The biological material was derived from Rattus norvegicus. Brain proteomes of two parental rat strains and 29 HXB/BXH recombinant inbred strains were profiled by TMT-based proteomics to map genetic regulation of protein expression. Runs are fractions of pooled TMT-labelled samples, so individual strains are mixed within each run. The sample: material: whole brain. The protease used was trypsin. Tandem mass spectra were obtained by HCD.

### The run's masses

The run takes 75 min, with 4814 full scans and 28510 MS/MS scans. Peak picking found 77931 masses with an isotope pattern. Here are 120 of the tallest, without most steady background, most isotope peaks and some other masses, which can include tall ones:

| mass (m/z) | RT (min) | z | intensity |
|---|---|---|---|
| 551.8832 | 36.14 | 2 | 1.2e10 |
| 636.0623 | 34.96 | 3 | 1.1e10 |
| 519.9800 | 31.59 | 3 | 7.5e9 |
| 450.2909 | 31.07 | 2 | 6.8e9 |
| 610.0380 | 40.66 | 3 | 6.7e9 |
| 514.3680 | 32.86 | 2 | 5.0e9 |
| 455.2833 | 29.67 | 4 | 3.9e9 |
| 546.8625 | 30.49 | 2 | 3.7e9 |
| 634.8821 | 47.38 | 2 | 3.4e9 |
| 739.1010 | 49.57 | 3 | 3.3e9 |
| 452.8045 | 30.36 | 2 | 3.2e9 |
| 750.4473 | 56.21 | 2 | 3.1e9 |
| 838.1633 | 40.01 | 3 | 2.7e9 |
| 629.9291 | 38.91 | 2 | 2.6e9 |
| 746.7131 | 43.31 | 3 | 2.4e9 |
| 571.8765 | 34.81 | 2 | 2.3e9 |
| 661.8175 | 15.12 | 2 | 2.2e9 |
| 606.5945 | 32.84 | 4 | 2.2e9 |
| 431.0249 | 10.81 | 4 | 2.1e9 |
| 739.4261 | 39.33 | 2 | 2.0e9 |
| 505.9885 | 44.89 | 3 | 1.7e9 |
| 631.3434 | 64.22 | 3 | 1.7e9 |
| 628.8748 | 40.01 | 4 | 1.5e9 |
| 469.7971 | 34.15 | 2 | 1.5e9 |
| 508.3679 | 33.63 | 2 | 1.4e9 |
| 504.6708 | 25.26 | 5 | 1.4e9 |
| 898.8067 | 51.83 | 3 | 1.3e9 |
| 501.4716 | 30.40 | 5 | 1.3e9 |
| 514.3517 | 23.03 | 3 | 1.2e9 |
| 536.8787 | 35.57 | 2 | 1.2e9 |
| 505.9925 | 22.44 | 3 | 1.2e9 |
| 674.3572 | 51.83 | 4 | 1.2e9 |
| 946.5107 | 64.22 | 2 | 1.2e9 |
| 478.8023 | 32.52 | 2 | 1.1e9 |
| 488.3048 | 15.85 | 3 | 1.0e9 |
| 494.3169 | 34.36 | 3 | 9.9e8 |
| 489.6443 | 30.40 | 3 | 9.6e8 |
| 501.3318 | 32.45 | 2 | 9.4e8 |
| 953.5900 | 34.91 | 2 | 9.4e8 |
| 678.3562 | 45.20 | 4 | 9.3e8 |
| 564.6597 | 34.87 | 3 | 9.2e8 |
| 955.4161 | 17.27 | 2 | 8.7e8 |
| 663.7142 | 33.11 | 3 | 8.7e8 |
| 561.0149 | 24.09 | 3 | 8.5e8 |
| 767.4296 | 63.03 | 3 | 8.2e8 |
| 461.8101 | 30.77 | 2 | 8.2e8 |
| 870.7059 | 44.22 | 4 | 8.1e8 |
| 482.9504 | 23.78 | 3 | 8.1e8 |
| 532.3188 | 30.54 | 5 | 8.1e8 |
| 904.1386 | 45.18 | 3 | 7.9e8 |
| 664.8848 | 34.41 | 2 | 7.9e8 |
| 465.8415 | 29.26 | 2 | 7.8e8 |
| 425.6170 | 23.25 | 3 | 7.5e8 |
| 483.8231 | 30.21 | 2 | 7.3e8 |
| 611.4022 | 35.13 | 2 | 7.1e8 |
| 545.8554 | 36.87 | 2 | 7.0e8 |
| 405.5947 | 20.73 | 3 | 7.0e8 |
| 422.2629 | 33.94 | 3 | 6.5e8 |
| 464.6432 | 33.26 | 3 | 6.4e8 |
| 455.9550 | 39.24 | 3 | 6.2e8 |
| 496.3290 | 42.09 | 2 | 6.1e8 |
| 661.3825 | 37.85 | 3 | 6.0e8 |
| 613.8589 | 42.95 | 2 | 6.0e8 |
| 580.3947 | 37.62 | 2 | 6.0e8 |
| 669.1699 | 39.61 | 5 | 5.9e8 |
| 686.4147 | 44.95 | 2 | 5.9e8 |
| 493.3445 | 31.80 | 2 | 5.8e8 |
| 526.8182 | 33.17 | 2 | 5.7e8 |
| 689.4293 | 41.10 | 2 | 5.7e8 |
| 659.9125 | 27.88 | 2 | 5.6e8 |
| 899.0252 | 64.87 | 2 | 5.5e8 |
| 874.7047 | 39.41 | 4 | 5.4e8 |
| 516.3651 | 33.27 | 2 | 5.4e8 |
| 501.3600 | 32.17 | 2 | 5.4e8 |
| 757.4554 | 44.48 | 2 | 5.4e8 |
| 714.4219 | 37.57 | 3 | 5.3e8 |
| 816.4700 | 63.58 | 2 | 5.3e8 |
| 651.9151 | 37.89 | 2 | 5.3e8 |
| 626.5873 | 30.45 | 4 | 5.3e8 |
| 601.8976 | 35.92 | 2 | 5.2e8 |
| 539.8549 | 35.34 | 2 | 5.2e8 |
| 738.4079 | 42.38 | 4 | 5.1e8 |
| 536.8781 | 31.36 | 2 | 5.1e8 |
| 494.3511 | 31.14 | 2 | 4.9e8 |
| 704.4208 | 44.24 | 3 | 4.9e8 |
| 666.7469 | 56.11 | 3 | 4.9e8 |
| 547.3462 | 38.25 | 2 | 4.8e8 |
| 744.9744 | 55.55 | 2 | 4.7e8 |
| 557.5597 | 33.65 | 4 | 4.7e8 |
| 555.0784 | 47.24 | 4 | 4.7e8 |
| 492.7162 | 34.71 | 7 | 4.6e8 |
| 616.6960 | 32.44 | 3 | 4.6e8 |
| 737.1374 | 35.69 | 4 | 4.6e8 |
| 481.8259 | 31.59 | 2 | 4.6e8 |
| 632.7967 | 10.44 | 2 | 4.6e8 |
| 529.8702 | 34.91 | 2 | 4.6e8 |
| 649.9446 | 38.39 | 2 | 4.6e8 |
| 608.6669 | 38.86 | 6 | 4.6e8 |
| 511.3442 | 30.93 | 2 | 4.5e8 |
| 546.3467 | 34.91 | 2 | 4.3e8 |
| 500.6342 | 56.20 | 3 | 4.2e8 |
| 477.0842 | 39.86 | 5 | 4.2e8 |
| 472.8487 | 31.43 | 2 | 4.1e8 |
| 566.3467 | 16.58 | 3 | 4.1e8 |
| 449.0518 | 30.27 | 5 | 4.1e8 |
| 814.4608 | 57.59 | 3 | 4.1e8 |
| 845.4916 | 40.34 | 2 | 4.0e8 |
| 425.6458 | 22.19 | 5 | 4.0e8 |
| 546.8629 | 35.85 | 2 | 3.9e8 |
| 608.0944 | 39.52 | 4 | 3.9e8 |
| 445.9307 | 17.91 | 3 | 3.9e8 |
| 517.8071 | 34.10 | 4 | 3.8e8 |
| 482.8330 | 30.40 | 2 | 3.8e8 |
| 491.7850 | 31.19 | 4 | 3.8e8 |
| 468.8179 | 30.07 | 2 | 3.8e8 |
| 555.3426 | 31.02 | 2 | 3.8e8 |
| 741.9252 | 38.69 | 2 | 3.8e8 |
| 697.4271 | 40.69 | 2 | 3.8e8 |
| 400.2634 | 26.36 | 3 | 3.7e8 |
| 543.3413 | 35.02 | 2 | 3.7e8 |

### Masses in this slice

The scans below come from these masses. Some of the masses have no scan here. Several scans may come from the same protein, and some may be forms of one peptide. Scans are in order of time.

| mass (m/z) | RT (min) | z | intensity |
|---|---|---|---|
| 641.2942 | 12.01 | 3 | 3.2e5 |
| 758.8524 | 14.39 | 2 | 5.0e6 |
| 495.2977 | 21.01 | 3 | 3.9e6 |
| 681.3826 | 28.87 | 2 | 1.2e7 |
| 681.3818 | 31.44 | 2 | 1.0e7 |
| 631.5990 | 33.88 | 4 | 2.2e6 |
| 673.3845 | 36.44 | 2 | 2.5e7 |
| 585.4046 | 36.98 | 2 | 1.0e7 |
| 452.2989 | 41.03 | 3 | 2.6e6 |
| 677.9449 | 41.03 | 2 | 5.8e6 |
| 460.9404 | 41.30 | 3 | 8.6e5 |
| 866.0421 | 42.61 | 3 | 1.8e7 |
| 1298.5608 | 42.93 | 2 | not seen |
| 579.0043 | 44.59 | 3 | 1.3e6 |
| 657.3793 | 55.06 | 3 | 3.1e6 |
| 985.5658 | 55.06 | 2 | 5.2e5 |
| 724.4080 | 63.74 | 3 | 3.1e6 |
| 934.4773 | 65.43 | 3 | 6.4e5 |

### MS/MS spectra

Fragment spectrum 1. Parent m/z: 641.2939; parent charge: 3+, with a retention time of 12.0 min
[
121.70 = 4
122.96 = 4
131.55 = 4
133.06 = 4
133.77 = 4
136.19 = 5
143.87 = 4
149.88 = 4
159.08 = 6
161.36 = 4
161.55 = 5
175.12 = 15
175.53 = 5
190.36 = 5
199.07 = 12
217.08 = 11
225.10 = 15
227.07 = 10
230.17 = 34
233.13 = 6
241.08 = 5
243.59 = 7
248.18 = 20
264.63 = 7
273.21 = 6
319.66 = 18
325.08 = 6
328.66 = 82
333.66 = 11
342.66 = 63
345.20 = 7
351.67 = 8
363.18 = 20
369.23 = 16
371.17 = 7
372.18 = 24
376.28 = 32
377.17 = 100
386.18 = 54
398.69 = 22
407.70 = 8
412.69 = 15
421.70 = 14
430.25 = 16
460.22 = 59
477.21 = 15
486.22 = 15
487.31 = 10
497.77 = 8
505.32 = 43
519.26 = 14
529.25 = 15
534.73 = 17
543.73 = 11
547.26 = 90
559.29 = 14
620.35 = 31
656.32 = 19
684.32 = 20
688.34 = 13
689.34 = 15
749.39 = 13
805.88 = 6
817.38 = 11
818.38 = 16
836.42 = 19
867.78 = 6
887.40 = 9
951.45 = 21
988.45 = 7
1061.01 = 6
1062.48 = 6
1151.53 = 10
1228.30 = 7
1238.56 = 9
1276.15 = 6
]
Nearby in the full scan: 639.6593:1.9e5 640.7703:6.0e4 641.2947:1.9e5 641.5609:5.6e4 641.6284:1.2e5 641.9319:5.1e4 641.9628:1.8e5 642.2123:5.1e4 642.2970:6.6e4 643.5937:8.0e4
Peptide call: [+229.1629]-DDSHSAEDSEDEK[+229.1629] (99%)
Source protein: Nuclear ubiquitous casein and cyclin-dependent kinase substrate 1 (Nucks1, Q9EPJ0)
Assignments:
m/z 159.08: internal SA
m/z 199.07: internal SE-H2O
m/z 217.08: internal SE
m/z 225.10: internal SH
m/z 230.17: intact tag
m/z 333.66: b(4)-H2O(2+)
m/z 342.66: b(4)(2+)
m/z 345.20: b(1)
m/z 376.28: y(1)
m/z 377.17: b(5)-H2O(2+)
m/z 386.18: b(5)(2+)
m/z 412.69: b(6)-H2O(2+)
m/z 421.70: b(6)(2+)
m/z 460.22: b(2)
m/z 477.21: b(7)-H2O(2+)
m/z 486.22: b(7)(2+)
m/z 487.31: y(2)-H2O
m/z 505.32: y(2)
m/z 519.26: a(3)
m/z 529.25: b(3)-H2O
m/z 534.73: b(8)-H2O(2+)
m/z 543.73: b(8)(2+)
m/z 547.26: b(3)
m/z 620.35: y(3)
m/z 656.32: a(4)
m/z 684.32: b(4)
m/z 749.39: y(4)
m/z 836.42: y(5)
m/z 951.45: y(6)
m/z 1062.48: y(7)-H2O
m/z 1151.53: y(8)
m/z 1238.56: y(9)

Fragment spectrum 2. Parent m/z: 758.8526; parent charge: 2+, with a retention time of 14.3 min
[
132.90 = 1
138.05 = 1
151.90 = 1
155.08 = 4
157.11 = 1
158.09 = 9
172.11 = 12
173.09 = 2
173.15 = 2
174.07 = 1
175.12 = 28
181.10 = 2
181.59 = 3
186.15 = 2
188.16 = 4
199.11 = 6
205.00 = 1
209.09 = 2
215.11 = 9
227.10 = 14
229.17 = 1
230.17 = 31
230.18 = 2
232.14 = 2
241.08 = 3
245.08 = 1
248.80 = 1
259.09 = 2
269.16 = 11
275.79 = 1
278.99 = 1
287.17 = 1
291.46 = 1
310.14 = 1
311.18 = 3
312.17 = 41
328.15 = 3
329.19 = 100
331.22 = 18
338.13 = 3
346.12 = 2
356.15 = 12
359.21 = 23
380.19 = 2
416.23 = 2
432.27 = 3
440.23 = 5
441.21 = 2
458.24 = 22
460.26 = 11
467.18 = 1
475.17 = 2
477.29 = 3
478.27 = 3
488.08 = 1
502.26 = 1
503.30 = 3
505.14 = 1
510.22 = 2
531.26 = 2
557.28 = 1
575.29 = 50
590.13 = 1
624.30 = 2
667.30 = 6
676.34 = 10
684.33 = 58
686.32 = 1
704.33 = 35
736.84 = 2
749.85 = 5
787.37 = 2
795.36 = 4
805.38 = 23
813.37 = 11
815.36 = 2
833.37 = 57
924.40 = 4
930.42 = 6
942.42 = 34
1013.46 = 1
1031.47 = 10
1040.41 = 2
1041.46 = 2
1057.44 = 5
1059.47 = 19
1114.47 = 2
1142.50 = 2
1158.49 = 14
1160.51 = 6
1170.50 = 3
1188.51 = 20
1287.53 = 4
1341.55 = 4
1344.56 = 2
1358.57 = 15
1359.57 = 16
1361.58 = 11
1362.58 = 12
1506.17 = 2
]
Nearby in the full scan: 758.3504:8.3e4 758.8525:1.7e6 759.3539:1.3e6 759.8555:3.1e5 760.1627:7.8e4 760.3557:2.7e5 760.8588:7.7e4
Peptide call: [+229.1629]-ETDEEPEEPGR (99%)
Source protein: Beta-secretase 1 (Bace1, P56819)
Assignments:
m/z 155.08: internal PG
m/z 157.11: y(1)-H2O
m/z 158.09: y(1)-NH3
m/z 175.12: y(1)
m/z 199.11: internal EP-CO
m/z 209.09: internal EP-H2O
m/z 215.11: y(2)-NH3
m/z 227.10: internal EP
m/z 230.17: intact tag
m/z 232.14: y(2)
m/z 241.08: internal EE-H2O
m/z 245.08: internal DE
m/z 259.09: internal EE
m/z 311.18: y(3)-H2O
m/z 312.17: y(3)-NH3
m/z 329.19: y(3)
m/z 331.22: a(1)
m/z 338.13: internal EEP-H2O
m/z 346.12: internal TDE
m/z 356.15: internal EEP
m/z 359.21: b(1)
m/z 432.27: a(2)
m/z 440.23: y(4)-H2O
m/z 441.21: y(4)-NH3
m/z 458.24: y(4)
m/z 460.26: b(2)
m/z 475.17: internal TDEE
m/z 510.22: internal PEEPG
m/z 557.28: b(3)-H2O
m/z 575.29: b(3)
m/z 667.30: y(6)-NH3
m/z 676.34: a(4)
m/z 684.33: y(6)
m/z 686.32: b(4)-H2O
m/z 704.33: b(4)
m/z 749.85: p-H2O(2+)
m/z 795.36: y(7)-H2O
m/z 805.38: a(5)
m/z 813.37: y(7)
m/z 815.36: b(5)-H2O
m/z 833.37: b(5)
m/z 924.40: y(8)-H2O
m/z 930.42: b(6)
m/z 942.42: y(8)
m/z 1031.47: a(7)
m/z 1040.41: y(9)-NH3
m/z 1041.46: b(7)-H2O
m/z 1057.44: y(9)
m/z 1059.47: b(7)
m/z 1158.49: y(10)
m/z 1160.51: a(8)
m/z 1170.50: b(8)-H2O
m/z 1188.51: b(8)

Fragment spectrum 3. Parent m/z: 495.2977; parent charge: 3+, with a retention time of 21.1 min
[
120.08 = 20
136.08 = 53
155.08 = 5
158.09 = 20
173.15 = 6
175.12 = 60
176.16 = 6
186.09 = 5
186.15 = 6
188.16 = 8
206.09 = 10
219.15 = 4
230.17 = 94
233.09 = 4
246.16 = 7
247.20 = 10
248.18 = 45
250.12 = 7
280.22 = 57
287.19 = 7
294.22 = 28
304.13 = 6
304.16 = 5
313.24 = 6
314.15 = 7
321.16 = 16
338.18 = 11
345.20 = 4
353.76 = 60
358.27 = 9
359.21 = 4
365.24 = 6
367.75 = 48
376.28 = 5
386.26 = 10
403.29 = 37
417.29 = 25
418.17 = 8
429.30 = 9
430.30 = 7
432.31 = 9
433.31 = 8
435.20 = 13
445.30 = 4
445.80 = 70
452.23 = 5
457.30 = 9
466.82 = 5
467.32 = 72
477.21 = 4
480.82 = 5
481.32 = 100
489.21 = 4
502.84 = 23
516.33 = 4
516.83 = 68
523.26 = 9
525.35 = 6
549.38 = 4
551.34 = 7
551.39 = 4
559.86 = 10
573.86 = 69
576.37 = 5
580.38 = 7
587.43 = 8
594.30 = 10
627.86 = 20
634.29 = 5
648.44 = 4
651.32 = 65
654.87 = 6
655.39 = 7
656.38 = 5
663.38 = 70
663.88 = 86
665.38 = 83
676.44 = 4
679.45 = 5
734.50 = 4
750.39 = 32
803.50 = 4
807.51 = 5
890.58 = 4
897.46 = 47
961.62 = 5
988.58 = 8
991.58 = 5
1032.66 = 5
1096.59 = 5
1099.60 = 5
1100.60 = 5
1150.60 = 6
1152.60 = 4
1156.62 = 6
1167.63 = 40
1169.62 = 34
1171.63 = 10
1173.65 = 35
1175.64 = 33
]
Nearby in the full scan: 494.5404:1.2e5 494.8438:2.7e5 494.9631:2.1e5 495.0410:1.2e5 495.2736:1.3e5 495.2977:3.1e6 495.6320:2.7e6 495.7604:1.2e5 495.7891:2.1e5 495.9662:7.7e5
Peptide call: [+229.1629]-K[+229.1629]FVGAANYR (99%)
Source protein: Jouberin (Ahi1, Q6DTM3)
Assignments:
m/z 120.08: imm. F
m/z 136.08: imm. Y
m/z 158.09: y(1)-NH3
m/z 175.12: y(1)
m/z 186.09: internal AN
m/z 230.17: intact tag
m/z 294.22: b(1)(2+)
m/z 304.16: internal FVG
m/z 314.15: internal GAAN
m/z 321.16: y(2)-NH3
m/z 338.18: y(2)
m/z 367.75: b(2)(2+)
m/z 417.29: b(3)(2+)
m/z 435.20: y(3)-NH3
m/z 445.80: b(4)(2+)
m/z 452.23: y(3)
m/z 481.32: b(5)(2+)
m/z 516.83: b(6)(2+)
m/z 523.26: y(4)
m/z 573.86: b(7)(2+)
m/z 587.43: b(1)
m/z 594.30: y(5)
m/z 634.29: y(6)-NH3
m/z 651.32: y(6)
m/z 655.39: b(8)(2+)
m/z 734.50: b(2)
m/z 750.39: y(7)
m/z 890.58: b(4)
m/z 897.46: y(8)
m/z 961.62: b(5)
m/z 1032.66: b(6)

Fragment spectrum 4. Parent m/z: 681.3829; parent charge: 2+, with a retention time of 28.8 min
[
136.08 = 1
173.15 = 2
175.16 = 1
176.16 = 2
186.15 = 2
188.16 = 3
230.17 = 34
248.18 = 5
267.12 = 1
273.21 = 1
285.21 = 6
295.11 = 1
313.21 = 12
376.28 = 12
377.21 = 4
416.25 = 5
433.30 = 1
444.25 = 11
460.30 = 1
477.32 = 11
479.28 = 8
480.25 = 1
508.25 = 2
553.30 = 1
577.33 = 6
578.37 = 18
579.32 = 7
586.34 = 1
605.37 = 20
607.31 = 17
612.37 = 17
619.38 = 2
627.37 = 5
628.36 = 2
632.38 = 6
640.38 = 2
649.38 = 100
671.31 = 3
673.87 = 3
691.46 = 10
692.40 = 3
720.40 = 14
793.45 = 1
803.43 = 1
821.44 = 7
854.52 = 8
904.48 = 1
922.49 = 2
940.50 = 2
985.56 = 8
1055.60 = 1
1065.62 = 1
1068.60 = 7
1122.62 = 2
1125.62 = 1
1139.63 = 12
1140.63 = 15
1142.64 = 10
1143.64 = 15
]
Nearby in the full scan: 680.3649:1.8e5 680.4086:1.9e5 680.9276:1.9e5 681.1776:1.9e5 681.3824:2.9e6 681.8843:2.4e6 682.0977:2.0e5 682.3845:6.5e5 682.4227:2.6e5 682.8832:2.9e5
Peptide call: [+229.1629]-M[+15.9949]MYLTTK[+229.1629] (99%)
Source protein: MAGUK p55 subfamily member 2 (Mpp2, D3ZAA9)
Assignments:
m/z 136.08: imm. Y
m/z 230.17: intact tag
m/z 376.28: y(1)
m/z 377.21: b(1)
m/z 444.25: b(2)-CH4SO
m/z 460.30: y(2)-NH3
m/z 477.32: y(2)
m/z 480.25: a(2)
m/z 508.25: b(2)
m/z 578.37: y(3)
m/z 607.31: b(3)-CH4SO
m/z 649.38: p-CH4SO(2+)
m/z 671.31: b(3)
m/z 691.46: y(4)
m/z 720.40: b(4)-CH4SO
m/z 821.44: b(5)-CH4SO
m/z 854.52: y(5)
m/z 922.49: b(6)-CH4SO
m/z 985.56: y(6)

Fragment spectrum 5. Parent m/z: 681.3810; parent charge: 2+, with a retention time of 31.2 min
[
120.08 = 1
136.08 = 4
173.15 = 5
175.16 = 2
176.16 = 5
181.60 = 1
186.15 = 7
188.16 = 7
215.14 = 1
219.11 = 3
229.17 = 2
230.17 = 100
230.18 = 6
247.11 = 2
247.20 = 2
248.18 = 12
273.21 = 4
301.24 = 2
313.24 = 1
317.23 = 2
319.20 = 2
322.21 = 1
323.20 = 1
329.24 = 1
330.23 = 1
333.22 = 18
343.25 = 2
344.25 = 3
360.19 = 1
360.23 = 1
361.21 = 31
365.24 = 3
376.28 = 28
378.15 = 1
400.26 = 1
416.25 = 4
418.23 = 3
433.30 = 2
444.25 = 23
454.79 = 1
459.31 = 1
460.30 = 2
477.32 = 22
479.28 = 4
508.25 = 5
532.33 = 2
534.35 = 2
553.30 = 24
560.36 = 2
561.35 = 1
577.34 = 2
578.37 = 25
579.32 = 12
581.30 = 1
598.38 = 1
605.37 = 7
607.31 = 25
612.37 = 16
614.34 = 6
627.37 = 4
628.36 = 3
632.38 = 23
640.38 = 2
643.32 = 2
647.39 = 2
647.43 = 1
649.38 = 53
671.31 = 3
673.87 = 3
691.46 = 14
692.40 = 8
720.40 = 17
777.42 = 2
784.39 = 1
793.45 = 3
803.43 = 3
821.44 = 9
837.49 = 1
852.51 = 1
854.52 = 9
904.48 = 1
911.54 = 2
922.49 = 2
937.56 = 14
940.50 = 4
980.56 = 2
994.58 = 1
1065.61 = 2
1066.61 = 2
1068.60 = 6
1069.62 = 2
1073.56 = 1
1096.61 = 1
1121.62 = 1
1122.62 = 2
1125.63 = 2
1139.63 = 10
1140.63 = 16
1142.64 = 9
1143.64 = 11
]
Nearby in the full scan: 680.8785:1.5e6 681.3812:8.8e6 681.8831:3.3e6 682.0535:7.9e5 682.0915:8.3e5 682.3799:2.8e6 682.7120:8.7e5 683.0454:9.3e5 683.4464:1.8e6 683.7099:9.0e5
Same precursor as scan 4, but 2 min later. A modification may sit on another residue here, which would move the fragments between the two sites. Recurring here: scan 4's b(2), b(3), y(1), y(2), y(3), y(4) and y(5).
Peptide call: [+229.1629]-MM[+15.9949]YLTTK[+229.1629] (98%)
Source protein: MAGUK p55 subfamily member 2 (Mpp2, D3ZAA9)
Assignments:
m/z 136.08: imm. Y
m/z 230.17: intact tag
m/z 333.22: a(1)
m/z 361.21: b(1)
m/z 376.28: y(1)
m/z 444.25: b(2)-CH4SO
m/z 459.31: y(2)-H2O
m/z 460.30: y(2)-NH3
m/z 477.32: y(2)
m/z 508.25: b(2)
m/z 560.36: y(3)-H2O
m/z 561.35: y(3)-NH3
m/z 578.37: y(3)
m/z 607.31: b(3)-CH4SO
m/z 643.32: a(3)
m/z 649.38: p-CH4SO(2+)
m/z 671.31: b(3)
m/z 691.46: y(4)
m/z 720.40: b(4)-CH4SO
m/z 784.39: b(4)
m/z 821.44: b(5)-CH4SO
m/z 837.49: y(5)-NH3
m/z 854.52: y(5)
m/z 922.49: b(6)-CH4SO
m/z 937.56: y(6)-CH4SO

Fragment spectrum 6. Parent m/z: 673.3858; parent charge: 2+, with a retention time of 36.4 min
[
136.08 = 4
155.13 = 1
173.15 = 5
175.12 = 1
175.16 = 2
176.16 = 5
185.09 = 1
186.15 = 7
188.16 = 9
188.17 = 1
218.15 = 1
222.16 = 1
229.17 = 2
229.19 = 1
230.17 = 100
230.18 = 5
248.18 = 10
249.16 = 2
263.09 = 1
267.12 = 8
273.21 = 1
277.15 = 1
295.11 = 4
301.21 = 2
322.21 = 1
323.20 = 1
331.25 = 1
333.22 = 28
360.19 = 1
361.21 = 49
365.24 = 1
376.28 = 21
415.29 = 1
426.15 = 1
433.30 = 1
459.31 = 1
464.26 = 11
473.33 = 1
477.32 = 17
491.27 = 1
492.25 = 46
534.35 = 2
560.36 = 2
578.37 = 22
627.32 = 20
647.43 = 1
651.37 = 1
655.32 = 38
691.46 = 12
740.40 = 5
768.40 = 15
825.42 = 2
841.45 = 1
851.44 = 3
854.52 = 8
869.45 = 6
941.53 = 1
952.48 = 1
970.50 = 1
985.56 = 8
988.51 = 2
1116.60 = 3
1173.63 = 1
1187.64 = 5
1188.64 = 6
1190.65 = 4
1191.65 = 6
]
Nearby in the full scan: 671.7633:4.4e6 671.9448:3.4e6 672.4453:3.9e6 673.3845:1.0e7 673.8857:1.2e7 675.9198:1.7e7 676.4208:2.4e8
Compared with scan 5, the neutral mass is about 15.99 Da lighter. Recurring here: that scan's b(1), y(1), y(2), y(3), y(4) and y(5). Moved by the same mass: scan 5's b(2) to 492.25, b(3) to 655.32, b(4) to 768.40.
Peptide call: [+229.1629]-MMYLTTK[+229.1629] (99%)
Source protein: MAGUK p55 subfamily member 2 (Mpp2, D3ZAA9)
Assignments:
m/z 136.08: imm. Y
m/z 230.17: intact tag
m/z 249.16: internal YL-CO
m/z 267.12: internal MY-CO
m/z 277.15: internal YL
m/z 295.11: internal MY
m/z 333.22: a(1)
m/z 361.21: b(1)
m/z 376.28: y(1)
m/z 459.31: y(2)-H2O
m/z 464.26: a(2)
m/z 477.32: y(2)
m/z 492.25: b(2)
m/z 560.36: y(3)-H2O
m/z 578.37: y(3)
m/z 627.32: a(3)
m/z 655.32: b(3)
m/z 691.46: y(4)
m/z 740.40: a(4)
m/z 768.40: b(4)
m/z 841.45: a(5)
m/z 851.44: b(5)-H2O
m/z 854.52: y(5)
m/z 869.45: b(5)
m/z 952.48: b(6)-H2O
m/z 970.50: b(6)
m/z 985.56: y(6)

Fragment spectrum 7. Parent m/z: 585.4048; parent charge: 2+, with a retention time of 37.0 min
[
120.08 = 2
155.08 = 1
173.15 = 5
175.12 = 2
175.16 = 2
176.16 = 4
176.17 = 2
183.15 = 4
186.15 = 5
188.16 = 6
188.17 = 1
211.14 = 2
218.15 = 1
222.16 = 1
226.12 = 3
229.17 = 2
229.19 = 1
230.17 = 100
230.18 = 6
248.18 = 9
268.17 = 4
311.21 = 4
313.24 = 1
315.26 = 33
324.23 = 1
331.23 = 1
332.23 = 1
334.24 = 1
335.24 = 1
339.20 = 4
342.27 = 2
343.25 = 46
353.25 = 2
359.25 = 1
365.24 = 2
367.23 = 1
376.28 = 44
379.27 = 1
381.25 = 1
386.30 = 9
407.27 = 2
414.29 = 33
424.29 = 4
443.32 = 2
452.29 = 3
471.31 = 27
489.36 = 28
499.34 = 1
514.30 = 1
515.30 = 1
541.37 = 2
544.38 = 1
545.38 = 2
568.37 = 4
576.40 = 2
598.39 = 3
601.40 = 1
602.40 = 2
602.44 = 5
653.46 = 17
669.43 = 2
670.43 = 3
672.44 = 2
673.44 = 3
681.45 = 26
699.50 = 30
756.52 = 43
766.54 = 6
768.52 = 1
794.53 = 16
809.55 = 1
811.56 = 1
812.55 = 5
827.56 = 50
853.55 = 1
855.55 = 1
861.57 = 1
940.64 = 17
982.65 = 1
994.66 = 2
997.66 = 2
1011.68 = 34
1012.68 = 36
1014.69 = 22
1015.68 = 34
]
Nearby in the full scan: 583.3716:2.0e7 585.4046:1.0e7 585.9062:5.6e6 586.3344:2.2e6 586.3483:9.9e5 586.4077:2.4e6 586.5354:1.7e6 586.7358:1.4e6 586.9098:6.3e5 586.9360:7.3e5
Peptide call: [+229.1629]-LAGPLLK[+229.1629] (99%)
Source protein: Delta-1-pyrroline-5-carboxylate synthase (Aldh18a1, A0A8I6AAN3)
Assignments:
m/z 155.08: internal GP
m/z 183.15: internal PL-CO
m/z 211.14: internal PL
m/z 226.12: internal AGP
m/z 230.17: intact tag
m/z 268.17: internal GPL
m/z 315.26: a(1)
m/z 324.23: internal PLL
m/z 339.20: internal AGPL
m/z 343.25: b(1)
m/z 359.25: y(1)-NH3
m/z 376.28: y(1)
m/z 381.25: internal GPLL
m/z 386.30: a(2)
m/z 414.29: b(2)
m/z 443.32: a(3)
m/z 471.31: b(3)
m/z 489.36: y(2)
m/z 568.37: b(4)
m/z 576.40: p-H2O(2+)
m/z 602.44: y(3)
m/z 653.46: a(5)
m/z 681.45: b(5)
m/z 699.50: y(4)
m/z 756.52: y(5)
m/z 766.54: a(6)
m/z 794.53: b(6)
m/z 827.56: y(6)

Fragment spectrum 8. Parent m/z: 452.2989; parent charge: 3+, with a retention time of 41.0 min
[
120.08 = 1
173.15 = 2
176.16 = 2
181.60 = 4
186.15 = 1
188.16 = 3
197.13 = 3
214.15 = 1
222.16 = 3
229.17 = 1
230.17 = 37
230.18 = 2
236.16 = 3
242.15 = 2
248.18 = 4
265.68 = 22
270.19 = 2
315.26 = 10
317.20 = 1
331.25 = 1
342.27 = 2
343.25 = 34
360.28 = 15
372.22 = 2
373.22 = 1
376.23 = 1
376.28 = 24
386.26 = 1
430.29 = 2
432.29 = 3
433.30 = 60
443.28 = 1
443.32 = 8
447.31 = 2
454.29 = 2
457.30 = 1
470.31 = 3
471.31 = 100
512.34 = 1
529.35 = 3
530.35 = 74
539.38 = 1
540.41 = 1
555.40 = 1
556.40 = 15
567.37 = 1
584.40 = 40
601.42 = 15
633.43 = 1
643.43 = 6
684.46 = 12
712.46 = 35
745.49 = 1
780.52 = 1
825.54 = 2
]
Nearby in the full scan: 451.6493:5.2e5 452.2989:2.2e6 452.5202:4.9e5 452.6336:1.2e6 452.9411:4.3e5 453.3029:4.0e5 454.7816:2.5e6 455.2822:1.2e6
Peptide call: [+229.1629]-IQLQLPGK[+229.1629] (99%)
Source protein: Rho guanine nucleotide exchange factor 10 (Arhgef10, A6IWD5)
Assignments:
m/z 214.15: internal QL-CO
m/z 230.17: intact tag
m/z 242.15: internal QL
m/z 265.68: y(3)(2+)
m/z 315.26: a(1)
m/z 343.25: b(1)
m/z 376.28: y(1)
m/z 433.30: y(2)
m/z 443.32: a(2)
m/z 454.29: b(2)-NH3
m/z 471.31: b(2)
m/z 512.34: y(3)-H2O
m/z 530.35: y(3)
m/z 556.40: a(3)
m/z 567.37: b(3)-NH3
m/z 584.40: b(3)
m/z 643.43: y(4)
m/z 684.46: a(4)
m/z 712.46: b(4)
m/z 825.54: b(5)

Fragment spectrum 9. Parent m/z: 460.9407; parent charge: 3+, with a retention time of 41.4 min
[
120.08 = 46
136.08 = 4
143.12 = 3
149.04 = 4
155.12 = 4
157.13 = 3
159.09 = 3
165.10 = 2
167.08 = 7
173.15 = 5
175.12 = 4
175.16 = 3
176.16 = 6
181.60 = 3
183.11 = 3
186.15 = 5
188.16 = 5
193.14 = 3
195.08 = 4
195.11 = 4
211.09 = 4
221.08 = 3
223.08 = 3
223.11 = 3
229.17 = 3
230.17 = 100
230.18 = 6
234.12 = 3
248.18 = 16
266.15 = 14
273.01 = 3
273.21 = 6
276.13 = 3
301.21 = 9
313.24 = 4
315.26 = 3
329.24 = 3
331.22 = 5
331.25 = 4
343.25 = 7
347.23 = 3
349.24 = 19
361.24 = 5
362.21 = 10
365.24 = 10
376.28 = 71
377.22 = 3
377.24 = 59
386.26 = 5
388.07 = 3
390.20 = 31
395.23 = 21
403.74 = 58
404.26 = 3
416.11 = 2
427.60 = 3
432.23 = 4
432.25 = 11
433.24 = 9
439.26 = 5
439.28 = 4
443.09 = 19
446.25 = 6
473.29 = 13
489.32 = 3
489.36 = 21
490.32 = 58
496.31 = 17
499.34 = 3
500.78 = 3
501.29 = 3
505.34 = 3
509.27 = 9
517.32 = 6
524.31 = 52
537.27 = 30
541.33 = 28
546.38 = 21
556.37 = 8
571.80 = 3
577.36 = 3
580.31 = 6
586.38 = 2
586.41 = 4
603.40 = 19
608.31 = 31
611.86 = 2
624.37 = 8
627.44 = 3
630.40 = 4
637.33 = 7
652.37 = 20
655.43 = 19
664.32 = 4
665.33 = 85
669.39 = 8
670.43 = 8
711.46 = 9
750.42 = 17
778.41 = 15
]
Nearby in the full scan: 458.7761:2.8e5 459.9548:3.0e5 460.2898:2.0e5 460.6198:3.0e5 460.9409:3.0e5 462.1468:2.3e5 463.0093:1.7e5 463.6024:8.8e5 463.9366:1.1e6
Peptide call: [+229.1629]-C[+57.0215]FAGLLNK[+229.1629] (99%)
Source protein: MMS19 nucleotide excision repair protein (Mms19, M0R6T4)
Assignments:
m/z 120.08: imm. F
m/z 230.17: intact tag
m/z 276.13: internal FAG
m/z 362.21: a(1)
m/z 376.28: y(1)
m/z 390.20: b(1)
m/z 473.29: y(2)-NH3
m/z 490.32: y(2)
m/z 496.31: y(7)(2+)
m/z 509.27: a(2)
m/z 537.27: b(2)
m/z 580.31: a(3)
m/z 586.38: y(3)-NH3
m/z 603.40: y(3)
m/z 608.31: b(3)
m/z 637.33: a(4)
m/z 665.33: b(4)
m/z 750.42: a(5)
m/z 778.41: b(5)

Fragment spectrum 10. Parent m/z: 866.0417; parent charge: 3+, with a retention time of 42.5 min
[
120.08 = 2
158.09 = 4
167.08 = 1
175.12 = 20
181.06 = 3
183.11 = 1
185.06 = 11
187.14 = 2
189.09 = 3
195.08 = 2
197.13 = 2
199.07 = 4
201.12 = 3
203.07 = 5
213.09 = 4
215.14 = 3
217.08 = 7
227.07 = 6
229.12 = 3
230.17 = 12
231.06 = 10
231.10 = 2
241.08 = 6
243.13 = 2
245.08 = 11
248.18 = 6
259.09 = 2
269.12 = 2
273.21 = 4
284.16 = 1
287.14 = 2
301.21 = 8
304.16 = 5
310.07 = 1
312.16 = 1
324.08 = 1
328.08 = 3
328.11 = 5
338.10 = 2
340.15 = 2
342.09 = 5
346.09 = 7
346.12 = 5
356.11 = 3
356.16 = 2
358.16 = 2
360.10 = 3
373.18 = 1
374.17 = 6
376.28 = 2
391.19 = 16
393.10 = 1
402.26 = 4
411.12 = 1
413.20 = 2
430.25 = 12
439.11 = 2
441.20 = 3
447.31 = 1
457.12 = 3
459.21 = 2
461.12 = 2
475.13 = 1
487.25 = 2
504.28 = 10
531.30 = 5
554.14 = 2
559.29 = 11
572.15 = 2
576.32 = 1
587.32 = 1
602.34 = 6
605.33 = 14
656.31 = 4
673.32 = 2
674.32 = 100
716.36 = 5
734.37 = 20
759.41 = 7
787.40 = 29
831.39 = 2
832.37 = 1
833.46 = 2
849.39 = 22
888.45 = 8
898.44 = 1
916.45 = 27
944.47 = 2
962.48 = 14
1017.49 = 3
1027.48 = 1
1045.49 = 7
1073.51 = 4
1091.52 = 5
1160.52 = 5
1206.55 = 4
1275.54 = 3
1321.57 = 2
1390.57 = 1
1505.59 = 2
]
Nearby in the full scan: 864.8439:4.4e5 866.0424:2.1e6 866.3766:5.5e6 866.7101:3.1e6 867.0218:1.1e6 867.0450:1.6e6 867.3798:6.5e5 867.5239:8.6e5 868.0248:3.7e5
Peptide call: [+229.1629]-AEEDLEEDDDDELDETLSER (99%)
Source protein: Mitochondrial import receptor subunit TOM22 homolog (Tomm22, Q75Q41)
Assignments:
m/z 158.09: y(1)-NH3
m/z 175.12: y(1)
m/z 183.11: internal LS-H2O
m/z 187.14: internal TL-CO
m/z 189.09: internal SE-CO
m/z 197.13: internal TL-H2O
m/z 199.07: internal SE-H2O
m/z 201.12: internal LS
m/z 203.07: internal DD-CO
m/z 213.09: internal ET-H2O
m/z 215.14: internal TL
m/z 217.08: internal SE
m/z 227.07: internal ED-H2O
m/z 229.12: internal DL
m/z 230.17: intact tag
m/z 231.06: internal DD
m/z 231.10: internal ET
m/z 241.08: internal EE-H2O
m/z 243.13: internal LE
m/z 245.08: internal ED
m/z 259.09: internal EE
m/z 273.21: a(1)
m/z 287.14: y(2)-NH3
m/z 301.21: b(1)
m/z 304.16: y(2)
m/z 328.11: internal DET-H2O
m/z 340.15: internal EDL-H2O
m/z 342.09: internal EDD-H2O
m/z 346.09: internal DDD
m/z 346.12: internal DET
m/z 358.16: internal EDL
m/z 360.10: internal EDD
m/z 373.18: y(3)-H2O
m/z 374.17: y(3)-NH3
m/z 391.19: y(3)
m/z 402.26: a(2)
m/z 430.25: b(2)
m/z 459.21: internal LDET
m/z 461.12: internal DDDD
m/z 475.13: internal EDDD
m/z 487.25: y(4)-NH3
m/z 504.28: y(4)
m/z 531.30: a(3)
m/z 559.29: b(3)
m/z 587.32: y(5)-H2O
m/z 605.33: y(5)
m/z 656.31: b(4)-H2O
m/z 674.32: b(4)
m/z 716.36: y(6)-H2O
m/z 734.37: y(6)
m/z 759.41: a(5)
m/z 787.40: b(5)
m/z 831.39: y(7)-H2O
m/z 832.37: y(7)-NH3
m/z 849.39: y(7)
m/z 888.45: a(6)
m/z 898.44: b(6)-H2O
m/z 916.45: b(6)
m/z 944.47: y(8)-H2O
m/z 962.48: y(8)
m/z 1017.49: a(7)
m/z 1027.48: b(7)-H2O
m/z 1045.49: b(7)
m/z 1073.51: y(9)-H2O
m/z 1091.52: y(9)
m/z 1160.52: b(8)
m/z 1206.55: y(10)
m/z 1275.54: b(9)
m/z 1321.57: y(11)
m/z 1390.57: b(10)
m/z 1505.59: b(11)

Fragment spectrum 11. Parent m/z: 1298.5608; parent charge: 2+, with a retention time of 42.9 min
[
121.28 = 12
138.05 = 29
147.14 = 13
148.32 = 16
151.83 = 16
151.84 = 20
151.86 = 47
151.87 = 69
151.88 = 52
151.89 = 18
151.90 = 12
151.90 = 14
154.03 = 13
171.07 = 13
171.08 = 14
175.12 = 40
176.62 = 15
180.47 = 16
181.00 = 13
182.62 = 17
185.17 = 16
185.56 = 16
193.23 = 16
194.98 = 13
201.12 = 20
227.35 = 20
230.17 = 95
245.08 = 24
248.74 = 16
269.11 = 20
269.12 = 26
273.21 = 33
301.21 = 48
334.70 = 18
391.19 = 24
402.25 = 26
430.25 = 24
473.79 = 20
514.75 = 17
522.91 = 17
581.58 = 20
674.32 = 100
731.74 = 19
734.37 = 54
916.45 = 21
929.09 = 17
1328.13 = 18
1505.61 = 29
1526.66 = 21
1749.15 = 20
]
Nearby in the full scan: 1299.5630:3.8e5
The same neutral mass as scan 10, in a different charge state and at about the same time. Recurring here: scan 10's b(1), b(2), b(4), b(6), b(11), y(1), y(3) and y(6).
Peptide call: [+229.1629]-AEEDLEEDDDDELDETLSER (90%)
Source protein: Mitochondrial import receptor subunit TOM22 homolog (Tomm22, Q75Q41)
Assignments:
m/z 175.12: y(1)
m/z 230.17: intact tag
m/z 273.21: a(1)
m/z 301.21: b(1)
m/z 391.19: y(3)
m/z 402.25: a(2)
m/z 430.25: b(2)
m/z 674.32: b(4)
m/z 734.37: y(6)
m/z 916.45: b(6)
m/z 1505.61: b(11)

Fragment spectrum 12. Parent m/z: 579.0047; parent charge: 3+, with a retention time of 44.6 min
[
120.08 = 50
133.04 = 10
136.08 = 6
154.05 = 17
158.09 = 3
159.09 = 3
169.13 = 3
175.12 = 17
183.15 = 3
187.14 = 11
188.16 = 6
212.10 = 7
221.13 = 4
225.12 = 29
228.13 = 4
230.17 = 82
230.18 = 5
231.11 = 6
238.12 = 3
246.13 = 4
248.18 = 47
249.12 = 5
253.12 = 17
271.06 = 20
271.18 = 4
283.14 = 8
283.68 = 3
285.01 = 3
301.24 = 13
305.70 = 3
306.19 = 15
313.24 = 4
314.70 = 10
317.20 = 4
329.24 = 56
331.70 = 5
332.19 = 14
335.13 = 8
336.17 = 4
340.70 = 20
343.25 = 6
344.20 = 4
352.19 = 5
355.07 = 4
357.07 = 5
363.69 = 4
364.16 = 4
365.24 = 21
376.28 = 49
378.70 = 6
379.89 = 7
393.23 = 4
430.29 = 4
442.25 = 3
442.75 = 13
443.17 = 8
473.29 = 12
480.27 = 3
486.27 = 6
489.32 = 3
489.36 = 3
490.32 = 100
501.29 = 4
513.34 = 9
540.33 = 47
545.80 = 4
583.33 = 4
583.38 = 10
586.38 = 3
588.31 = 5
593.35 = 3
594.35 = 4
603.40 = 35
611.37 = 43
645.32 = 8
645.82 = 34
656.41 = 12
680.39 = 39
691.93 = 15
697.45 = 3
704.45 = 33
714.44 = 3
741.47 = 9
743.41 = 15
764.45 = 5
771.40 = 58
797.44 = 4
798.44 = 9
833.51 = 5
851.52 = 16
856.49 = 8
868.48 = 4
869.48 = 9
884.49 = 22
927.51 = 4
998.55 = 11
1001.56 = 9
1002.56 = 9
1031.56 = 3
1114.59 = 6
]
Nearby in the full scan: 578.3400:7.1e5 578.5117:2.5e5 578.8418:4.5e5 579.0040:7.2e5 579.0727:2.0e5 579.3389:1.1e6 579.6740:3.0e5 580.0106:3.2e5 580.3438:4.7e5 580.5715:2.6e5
Peptide call: [+229.1629]-VPNAC[+57.0215]LFTINK[+229.1629] (99%)
Source protein: Polymerase (RNA) II (DNA directed) polypeptide J (Predicted) (Polr2j, A6J085)
Assignments:
m/z 120.08: imm. F
m/z 133.04: imm. C(cam)
m/z 212.10: internal PN
m/z 221.13: internal FT-CO
m/z 228.13: internal IN
m/z 230.17: intact tag
m/z 231.11: internal FT-H2O
m/z 249.12: internal FT
m/z 283.14: internal PNA
m/z 301.24: a(1)
m/z 329.24: b(1)
m/z 376.28: y(1)
m/z 443.17: internal PNAC[+57.0215]
m/z 473.29: y(2)-NH3
m/z 490.32: y(2)
m/z 540.33: b(3)
m/z 583.38: a(4)
m/z 586.38: y(3)-NH3
m/z 603.40: y(3)
m/z 611.37: b(4)
m/z 704.45: y(4)
m/z 743.41: a(5)
m/z 771.40: b(5)
m/z 833.51: y(5)-H2O
m/z 851.52: y(5)
m/z 856.49: a(6)
m/z 884.49: b(6)
m/z 1031.56: b(7)
m/z 1114.59: b(8)-H2O

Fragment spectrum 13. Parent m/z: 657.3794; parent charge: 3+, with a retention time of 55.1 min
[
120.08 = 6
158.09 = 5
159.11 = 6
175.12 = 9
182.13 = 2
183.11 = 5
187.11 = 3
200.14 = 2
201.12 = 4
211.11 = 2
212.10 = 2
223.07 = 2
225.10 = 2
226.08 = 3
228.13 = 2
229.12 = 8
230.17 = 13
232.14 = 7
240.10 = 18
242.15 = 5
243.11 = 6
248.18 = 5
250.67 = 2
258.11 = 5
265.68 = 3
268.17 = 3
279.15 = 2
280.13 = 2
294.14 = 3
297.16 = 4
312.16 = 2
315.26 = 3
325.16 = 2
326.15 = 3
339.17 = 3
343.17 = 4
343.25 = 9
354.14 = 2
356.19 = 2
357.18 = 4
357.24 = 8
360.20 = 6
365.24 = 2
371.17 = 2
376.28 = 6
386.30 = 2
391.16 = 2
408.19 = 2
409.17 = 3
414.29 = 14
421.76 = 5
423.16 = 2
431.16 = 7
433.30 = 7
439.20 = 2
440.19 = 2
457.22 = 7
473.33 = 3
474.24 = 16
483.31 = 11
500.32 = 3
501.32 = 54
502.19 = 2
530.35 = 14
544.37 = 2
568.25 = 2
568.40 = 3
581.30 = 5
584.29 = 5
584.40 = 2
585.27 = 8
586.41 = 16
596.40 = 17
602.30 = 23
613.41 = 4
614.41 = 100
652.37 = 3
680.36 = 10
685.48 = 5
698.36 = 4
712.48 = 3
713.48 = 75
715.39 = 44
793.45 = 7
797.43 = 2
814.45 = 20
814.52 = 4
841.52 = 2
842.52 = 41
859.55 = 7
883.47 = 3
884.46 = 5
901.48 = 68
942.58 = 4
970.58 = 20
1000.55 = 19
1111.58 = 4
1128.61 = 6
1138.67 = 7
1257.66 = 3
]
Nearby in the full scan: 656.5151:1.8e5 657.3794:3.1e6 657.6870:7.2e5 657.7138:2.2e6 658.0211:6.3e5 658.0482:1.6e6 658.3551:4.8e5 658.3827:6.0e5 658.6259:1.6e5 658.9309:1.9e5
Peptide call: [+229.1629]-LASIVEQVSVLQNQGR (99%)
Source protein: Delta-1-pyrroline-5-carboxylate synthase (Aldh18a1, A0A8I6AAN3)
Assignments:
m/z 158.09: y(1)-NH3
m/z 159.11: internal VS-CO
m/z 175.12: y(1)
m/z 183.11: internal SI-H2O
m/z 187.11: internal VS
m/z 200.14: internal QV-CO
m/z 201.12: internal SI
m/z 211.11: internal VE-H2O
m/z 228.13: internal QV
m/z 229.12: internal VE
m/z 230.17: intact tag
m/z 232.14: y(2)
m/z 240.10: internal EQ-H2O
m/z 242.15: internal LQ
m/z 243.11: internal QN
m/z 258.11: internal EQ
m/z 315.26: a(1)
m/z 339.17: internal VEQ-H2O
m/z 343.17: y(3)-NH3
m/z 343.25: b(1)
m/z 356.19: internal LQN
m/z 357.18: internal VEQ
m/z 360.20: y(3)
m/z 371.17: internal QNQ
m/z 386.30: a(2)
m/z 414.29: b(2)
m/z 457.22: y(4)-NH3
m/z 473.33: a(3)
m/z 474.24: y(4)
m/z 483.31: b(3)-H2O
m/z 501.32: b(3)
m/z 585.27: y(5)-NH3
m/z 586.41: a(4)
m/z 596.40: b(4)-H2O
m/z 602.30: y(5)
m/z 614.41: b(4)
m/z 685.48: a(5)
m/z 698.36: y(6)-NH3
m/z 713.48: b(5)
m/z 715.39: y(6)
m/z 797.43: y(7)-NH3
m/z 814.45: y(7)
m/z 814.52: a(6)
m/z 842.52: b(6)
m/z 883.47: y(8)-H2O
m/z 884.46: y(8)-NH3
m/z 901.48: y(8)
m/z 942.58: a(7)
m/z 970.58: b(7)
m/z 1000.55: y(9)
m/z 1111.58: y(10)-NH3
m/z 1128.61: y(10)
m/z 1138.67: b(9)-H2O
m/z 1257.66: y(11)

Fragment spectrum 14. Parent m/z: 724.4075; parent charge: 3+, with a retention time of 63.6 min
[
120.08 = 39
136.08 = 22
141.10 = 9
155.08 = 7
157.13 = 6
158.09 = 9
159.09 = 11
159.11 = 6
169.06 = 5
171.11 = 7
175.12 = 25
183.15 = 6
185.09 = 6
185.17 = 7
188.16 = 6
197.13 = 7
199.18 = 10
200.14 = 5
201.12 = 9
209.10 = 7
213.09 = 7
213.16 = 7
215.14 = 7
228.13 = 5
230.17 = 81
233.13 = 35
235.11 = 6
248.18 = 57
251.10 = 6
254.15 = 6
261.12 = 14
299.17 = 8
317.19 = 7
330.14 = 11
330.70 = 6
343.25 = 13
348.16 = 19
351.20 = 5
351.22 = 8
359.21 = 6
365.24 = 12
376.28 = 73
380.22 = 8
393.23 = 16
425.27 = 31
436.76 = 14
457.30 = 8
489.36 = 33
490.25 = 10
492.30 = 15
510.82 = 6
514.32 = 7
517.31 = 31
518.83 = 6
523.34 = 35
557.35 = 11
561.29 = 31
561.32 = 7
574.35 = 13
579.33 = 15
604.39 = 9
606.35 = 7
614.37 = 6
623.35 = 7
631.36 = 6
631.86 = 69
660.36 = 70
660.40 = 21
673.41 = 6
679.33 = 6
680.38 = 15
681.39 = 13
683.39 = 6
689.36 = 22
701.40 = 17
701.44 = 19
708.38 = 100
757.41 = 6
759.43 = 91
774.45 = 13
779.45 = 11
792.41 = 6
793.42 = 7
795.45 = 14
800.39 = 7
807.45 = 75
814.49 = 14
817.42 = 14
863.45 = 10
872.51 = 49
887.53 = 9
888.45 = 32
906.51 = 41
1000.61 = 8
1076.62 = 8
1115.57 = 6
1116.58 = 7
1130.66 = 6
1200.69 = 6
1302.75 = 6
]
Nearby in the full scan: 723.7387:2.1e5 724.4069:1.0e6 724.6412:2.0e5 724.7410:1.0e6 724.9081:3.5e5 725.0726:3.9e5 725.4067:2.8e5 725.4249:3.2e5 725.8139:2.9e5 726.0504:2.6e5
Peptide call: [+229.1629]-EMAVVLLANLAQGDSLAAR (99%)
Source protein: AT-rich interaction domain 1A (Arid1a, D4A3E3)
Assignments:
m/z 158.09: y(1)-NH3
m/z 175.12: y(1)
m/z 230.17: intact tag
m/z 299.17: internal LAN
m/z 317.19: y(3)
m/z 359.21: b(1)
m/z 490.25: b(2)
m/z 517.31: y(5)
m/z 561.29: b(3)
m/z 561.32: y(17)(3+)
m/z 660.36: b(4)
m/z 689.36: y(7)
m/z 759.43: b(5)
m/z 800.39: y(8)-NH3
m/z 817.42: y(8)
m/z 872.51: b(6)
m/z 888.45: y(9)
m/z 1115.57: y(11)
m/z 1116.58: y(11)+i

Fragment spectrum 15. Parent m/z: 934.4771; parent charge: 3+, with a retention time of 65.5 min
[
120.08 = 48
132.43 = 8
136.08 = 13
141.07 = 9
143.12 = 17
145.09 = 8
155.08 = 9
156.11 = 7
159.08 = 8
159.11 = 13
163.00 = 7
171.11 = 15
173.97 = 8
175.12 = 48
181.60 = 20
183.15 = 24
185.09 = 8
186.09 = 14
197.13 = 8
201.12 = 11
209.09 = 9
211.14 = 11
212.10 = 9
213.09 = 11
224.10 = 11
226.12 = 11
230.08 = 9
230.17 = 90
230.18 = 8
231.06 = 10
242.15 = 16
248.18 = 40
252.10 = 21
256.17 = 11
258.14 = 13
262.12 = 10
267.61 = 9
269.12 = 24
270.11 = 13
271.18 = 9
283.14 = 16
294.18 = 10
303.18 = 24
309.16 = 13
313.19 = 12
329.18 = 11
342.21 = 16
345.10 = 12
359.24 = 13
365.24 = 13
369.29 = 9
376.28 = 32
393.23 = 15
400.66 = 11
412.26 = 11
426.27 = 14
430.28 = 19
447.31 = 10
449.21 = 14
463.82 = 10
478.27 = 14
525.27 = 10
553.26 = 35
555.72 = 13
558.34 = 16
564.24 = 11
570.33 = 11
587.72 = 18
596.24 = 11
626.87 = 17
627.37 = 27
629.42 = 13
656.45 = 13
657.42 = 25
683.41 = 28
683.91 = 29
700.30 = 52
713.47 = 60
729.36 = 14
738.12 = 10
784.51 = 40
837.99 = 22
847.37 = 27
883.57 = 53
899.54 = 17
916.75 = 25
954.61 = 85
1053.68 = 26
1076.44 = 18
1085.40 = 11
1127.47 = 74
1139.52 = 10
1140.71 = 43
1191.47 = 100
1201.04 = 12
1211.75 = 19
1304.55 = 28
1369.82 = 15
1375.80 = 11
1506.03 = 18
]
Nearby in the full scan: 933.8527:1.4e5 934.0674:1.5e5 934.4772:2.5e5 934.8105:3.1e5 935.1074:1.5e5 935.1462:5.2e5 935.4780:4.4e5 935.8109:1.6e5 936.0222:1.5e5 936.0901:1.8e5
Peptide call: [+229.1629]-YC[+57.0215]M[+15.9949]FNDDIQGTASVAVAGILAALR (99%)
Source protein: Malic enzyme (Me3, A0A0G2K4C6)
Assignments:
m/z 120.08: imm. F
m/z 136.08: imm. Y
m/z 141.07: internal GT-H2O
m/z 143.12: internal VA-CO
m/z 159.08: internal GT
m/z 171.11: internal VA
m/z 175.12: y(1)
m/z 186.09: internal QG
m/z 230.08: internal ND
m/z 230.17: intact tag
m/z 231.06: internal DD
m/z 242.15: internal IQ
m/z 256.17: internal LAA
m/z 258.14: internal ASV
m/z 262.12: internal FN
m/z 271.18: y(2)-NH3
m/z 329.18: internal ASVA
m/z 342.21: y(3)-NH3
m/z 345.10: internal NDD
m/z 359.24: y(3)
m/z 365.24: a(1)
m/z 393.23: b(1)
m/z 430.28: y(4)
m/z 525.27: a(2)
m/z 553.26: b(2)
m/z 656.45: y(6)
m/z 700.30: b(3)
m/z 713.47: y(7)
m/z 784.51: y(8)
m/z 847.37: b(4)
m/z 883.57: y(9)
m/z 954.61: y(10)
m/z 1053.68: y(11)
m/z 1076.44: b(6)
m/z 1127.47: b(7)-CH4SO
m/z 1140.71: y(12)
m/z 1191.47: b(7)
m/z 1211.75: y(13)
m/z 1304.55: b(8)
m/z 1369.82: y(15)

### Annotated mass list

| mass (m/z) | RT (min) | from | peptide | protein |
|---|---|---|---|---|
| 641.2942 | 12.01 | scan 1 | [+229.1629]-DDSHSAEDSEDEK[+229.1629] | Nucks1 |
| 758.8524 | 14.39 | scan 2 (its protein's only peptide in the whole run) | [+229.1629]-ETDEEPEEPGR | Bace1 (rests on one peptide) |
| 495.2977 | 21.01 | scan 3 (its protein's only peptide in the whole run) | [+229.1629]-K[+229.1629]FVGAANYR | Ahi1 (rests on one peptide) |
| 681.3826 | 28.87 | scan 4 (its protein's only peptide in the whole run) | [+229.1629]-M[+15.9949]MYLTTK[+229.1629] | Mpp2 (rests on one peptide) |
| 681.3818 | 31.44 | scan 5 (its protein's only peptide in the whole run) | [+229.1629]-MM[+15.9949]YLTTK[+229.1629] | Mpp2 (rests on one peptide) |
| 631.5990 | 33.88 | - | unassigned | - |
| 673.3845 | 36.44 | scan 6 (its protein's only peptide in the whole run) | [+229.1629]-MMYLTTK[+229.1629] | Mpp2 (rests on one peptide) |
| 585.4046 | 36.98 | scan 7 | [+229.1629]-LAGPLLK[+229.1629] | Aldh18a1 |
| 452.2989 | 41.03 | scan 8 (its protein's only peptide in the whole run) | [+229.1629]-IQLQLPGK[+229.1629] | Arhgef10 (rests on one peptide) |
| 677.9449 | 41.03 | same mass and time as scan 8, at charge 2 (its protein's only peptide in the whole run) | [+229.1629]-IQLQLPGK[+229.1629] | Arhgef10 (rests on one peptide) |
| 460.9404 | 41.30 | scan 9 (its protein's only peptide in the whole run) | [+229.1629]-C[+57.0215]FAGLLNK[+229.1629] | Mms19 (rests on one peptide) |
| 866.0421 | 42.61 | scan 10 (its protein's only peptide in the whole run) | [+229.1629]-AEEDLEEDDDDELDETLSER | Tomm22 (rests on one peptide) |
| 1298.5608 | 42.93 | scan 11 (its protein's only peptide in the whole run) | [+229.1629]-AEEDLEEDDDDELDETLSER | Tomm22 (rests on one peptide) |
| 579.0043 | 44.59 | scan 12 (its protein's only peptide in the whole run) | [+229.1629]-VPNAC[+57.0215]LFTINK[+229.1629] | Polr2j (rests on one peptide) |
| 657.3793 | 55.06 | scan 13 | [+229.1629]-LASIVEQVSVLQNQGR | Aldh18a1 |
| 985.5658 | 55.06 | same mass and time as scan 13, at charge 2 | [+229.1629]-LASIVEQVSVLQNQGR | Aldh18a1 |
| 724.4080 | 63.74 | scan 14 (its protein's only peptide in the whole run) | [+229.1629]-EMAVVLLANLAQGDSLAAR | Arid1a (rests on one peptide) |
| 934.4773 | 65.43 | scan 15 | [+229.1629]-YC[+57.0215]M[+15.9949]FNDDIQGTASVAVAGILAALR | Me3 |

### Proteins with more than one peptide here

- Scans 7 and 13: 2 peptides of Delta-1-pyrroline-5-carboxylate synthase (Aldh18a1, A0A8I6AAN3). These scans cover residues 95-110 and 418-424 of its 795 residues.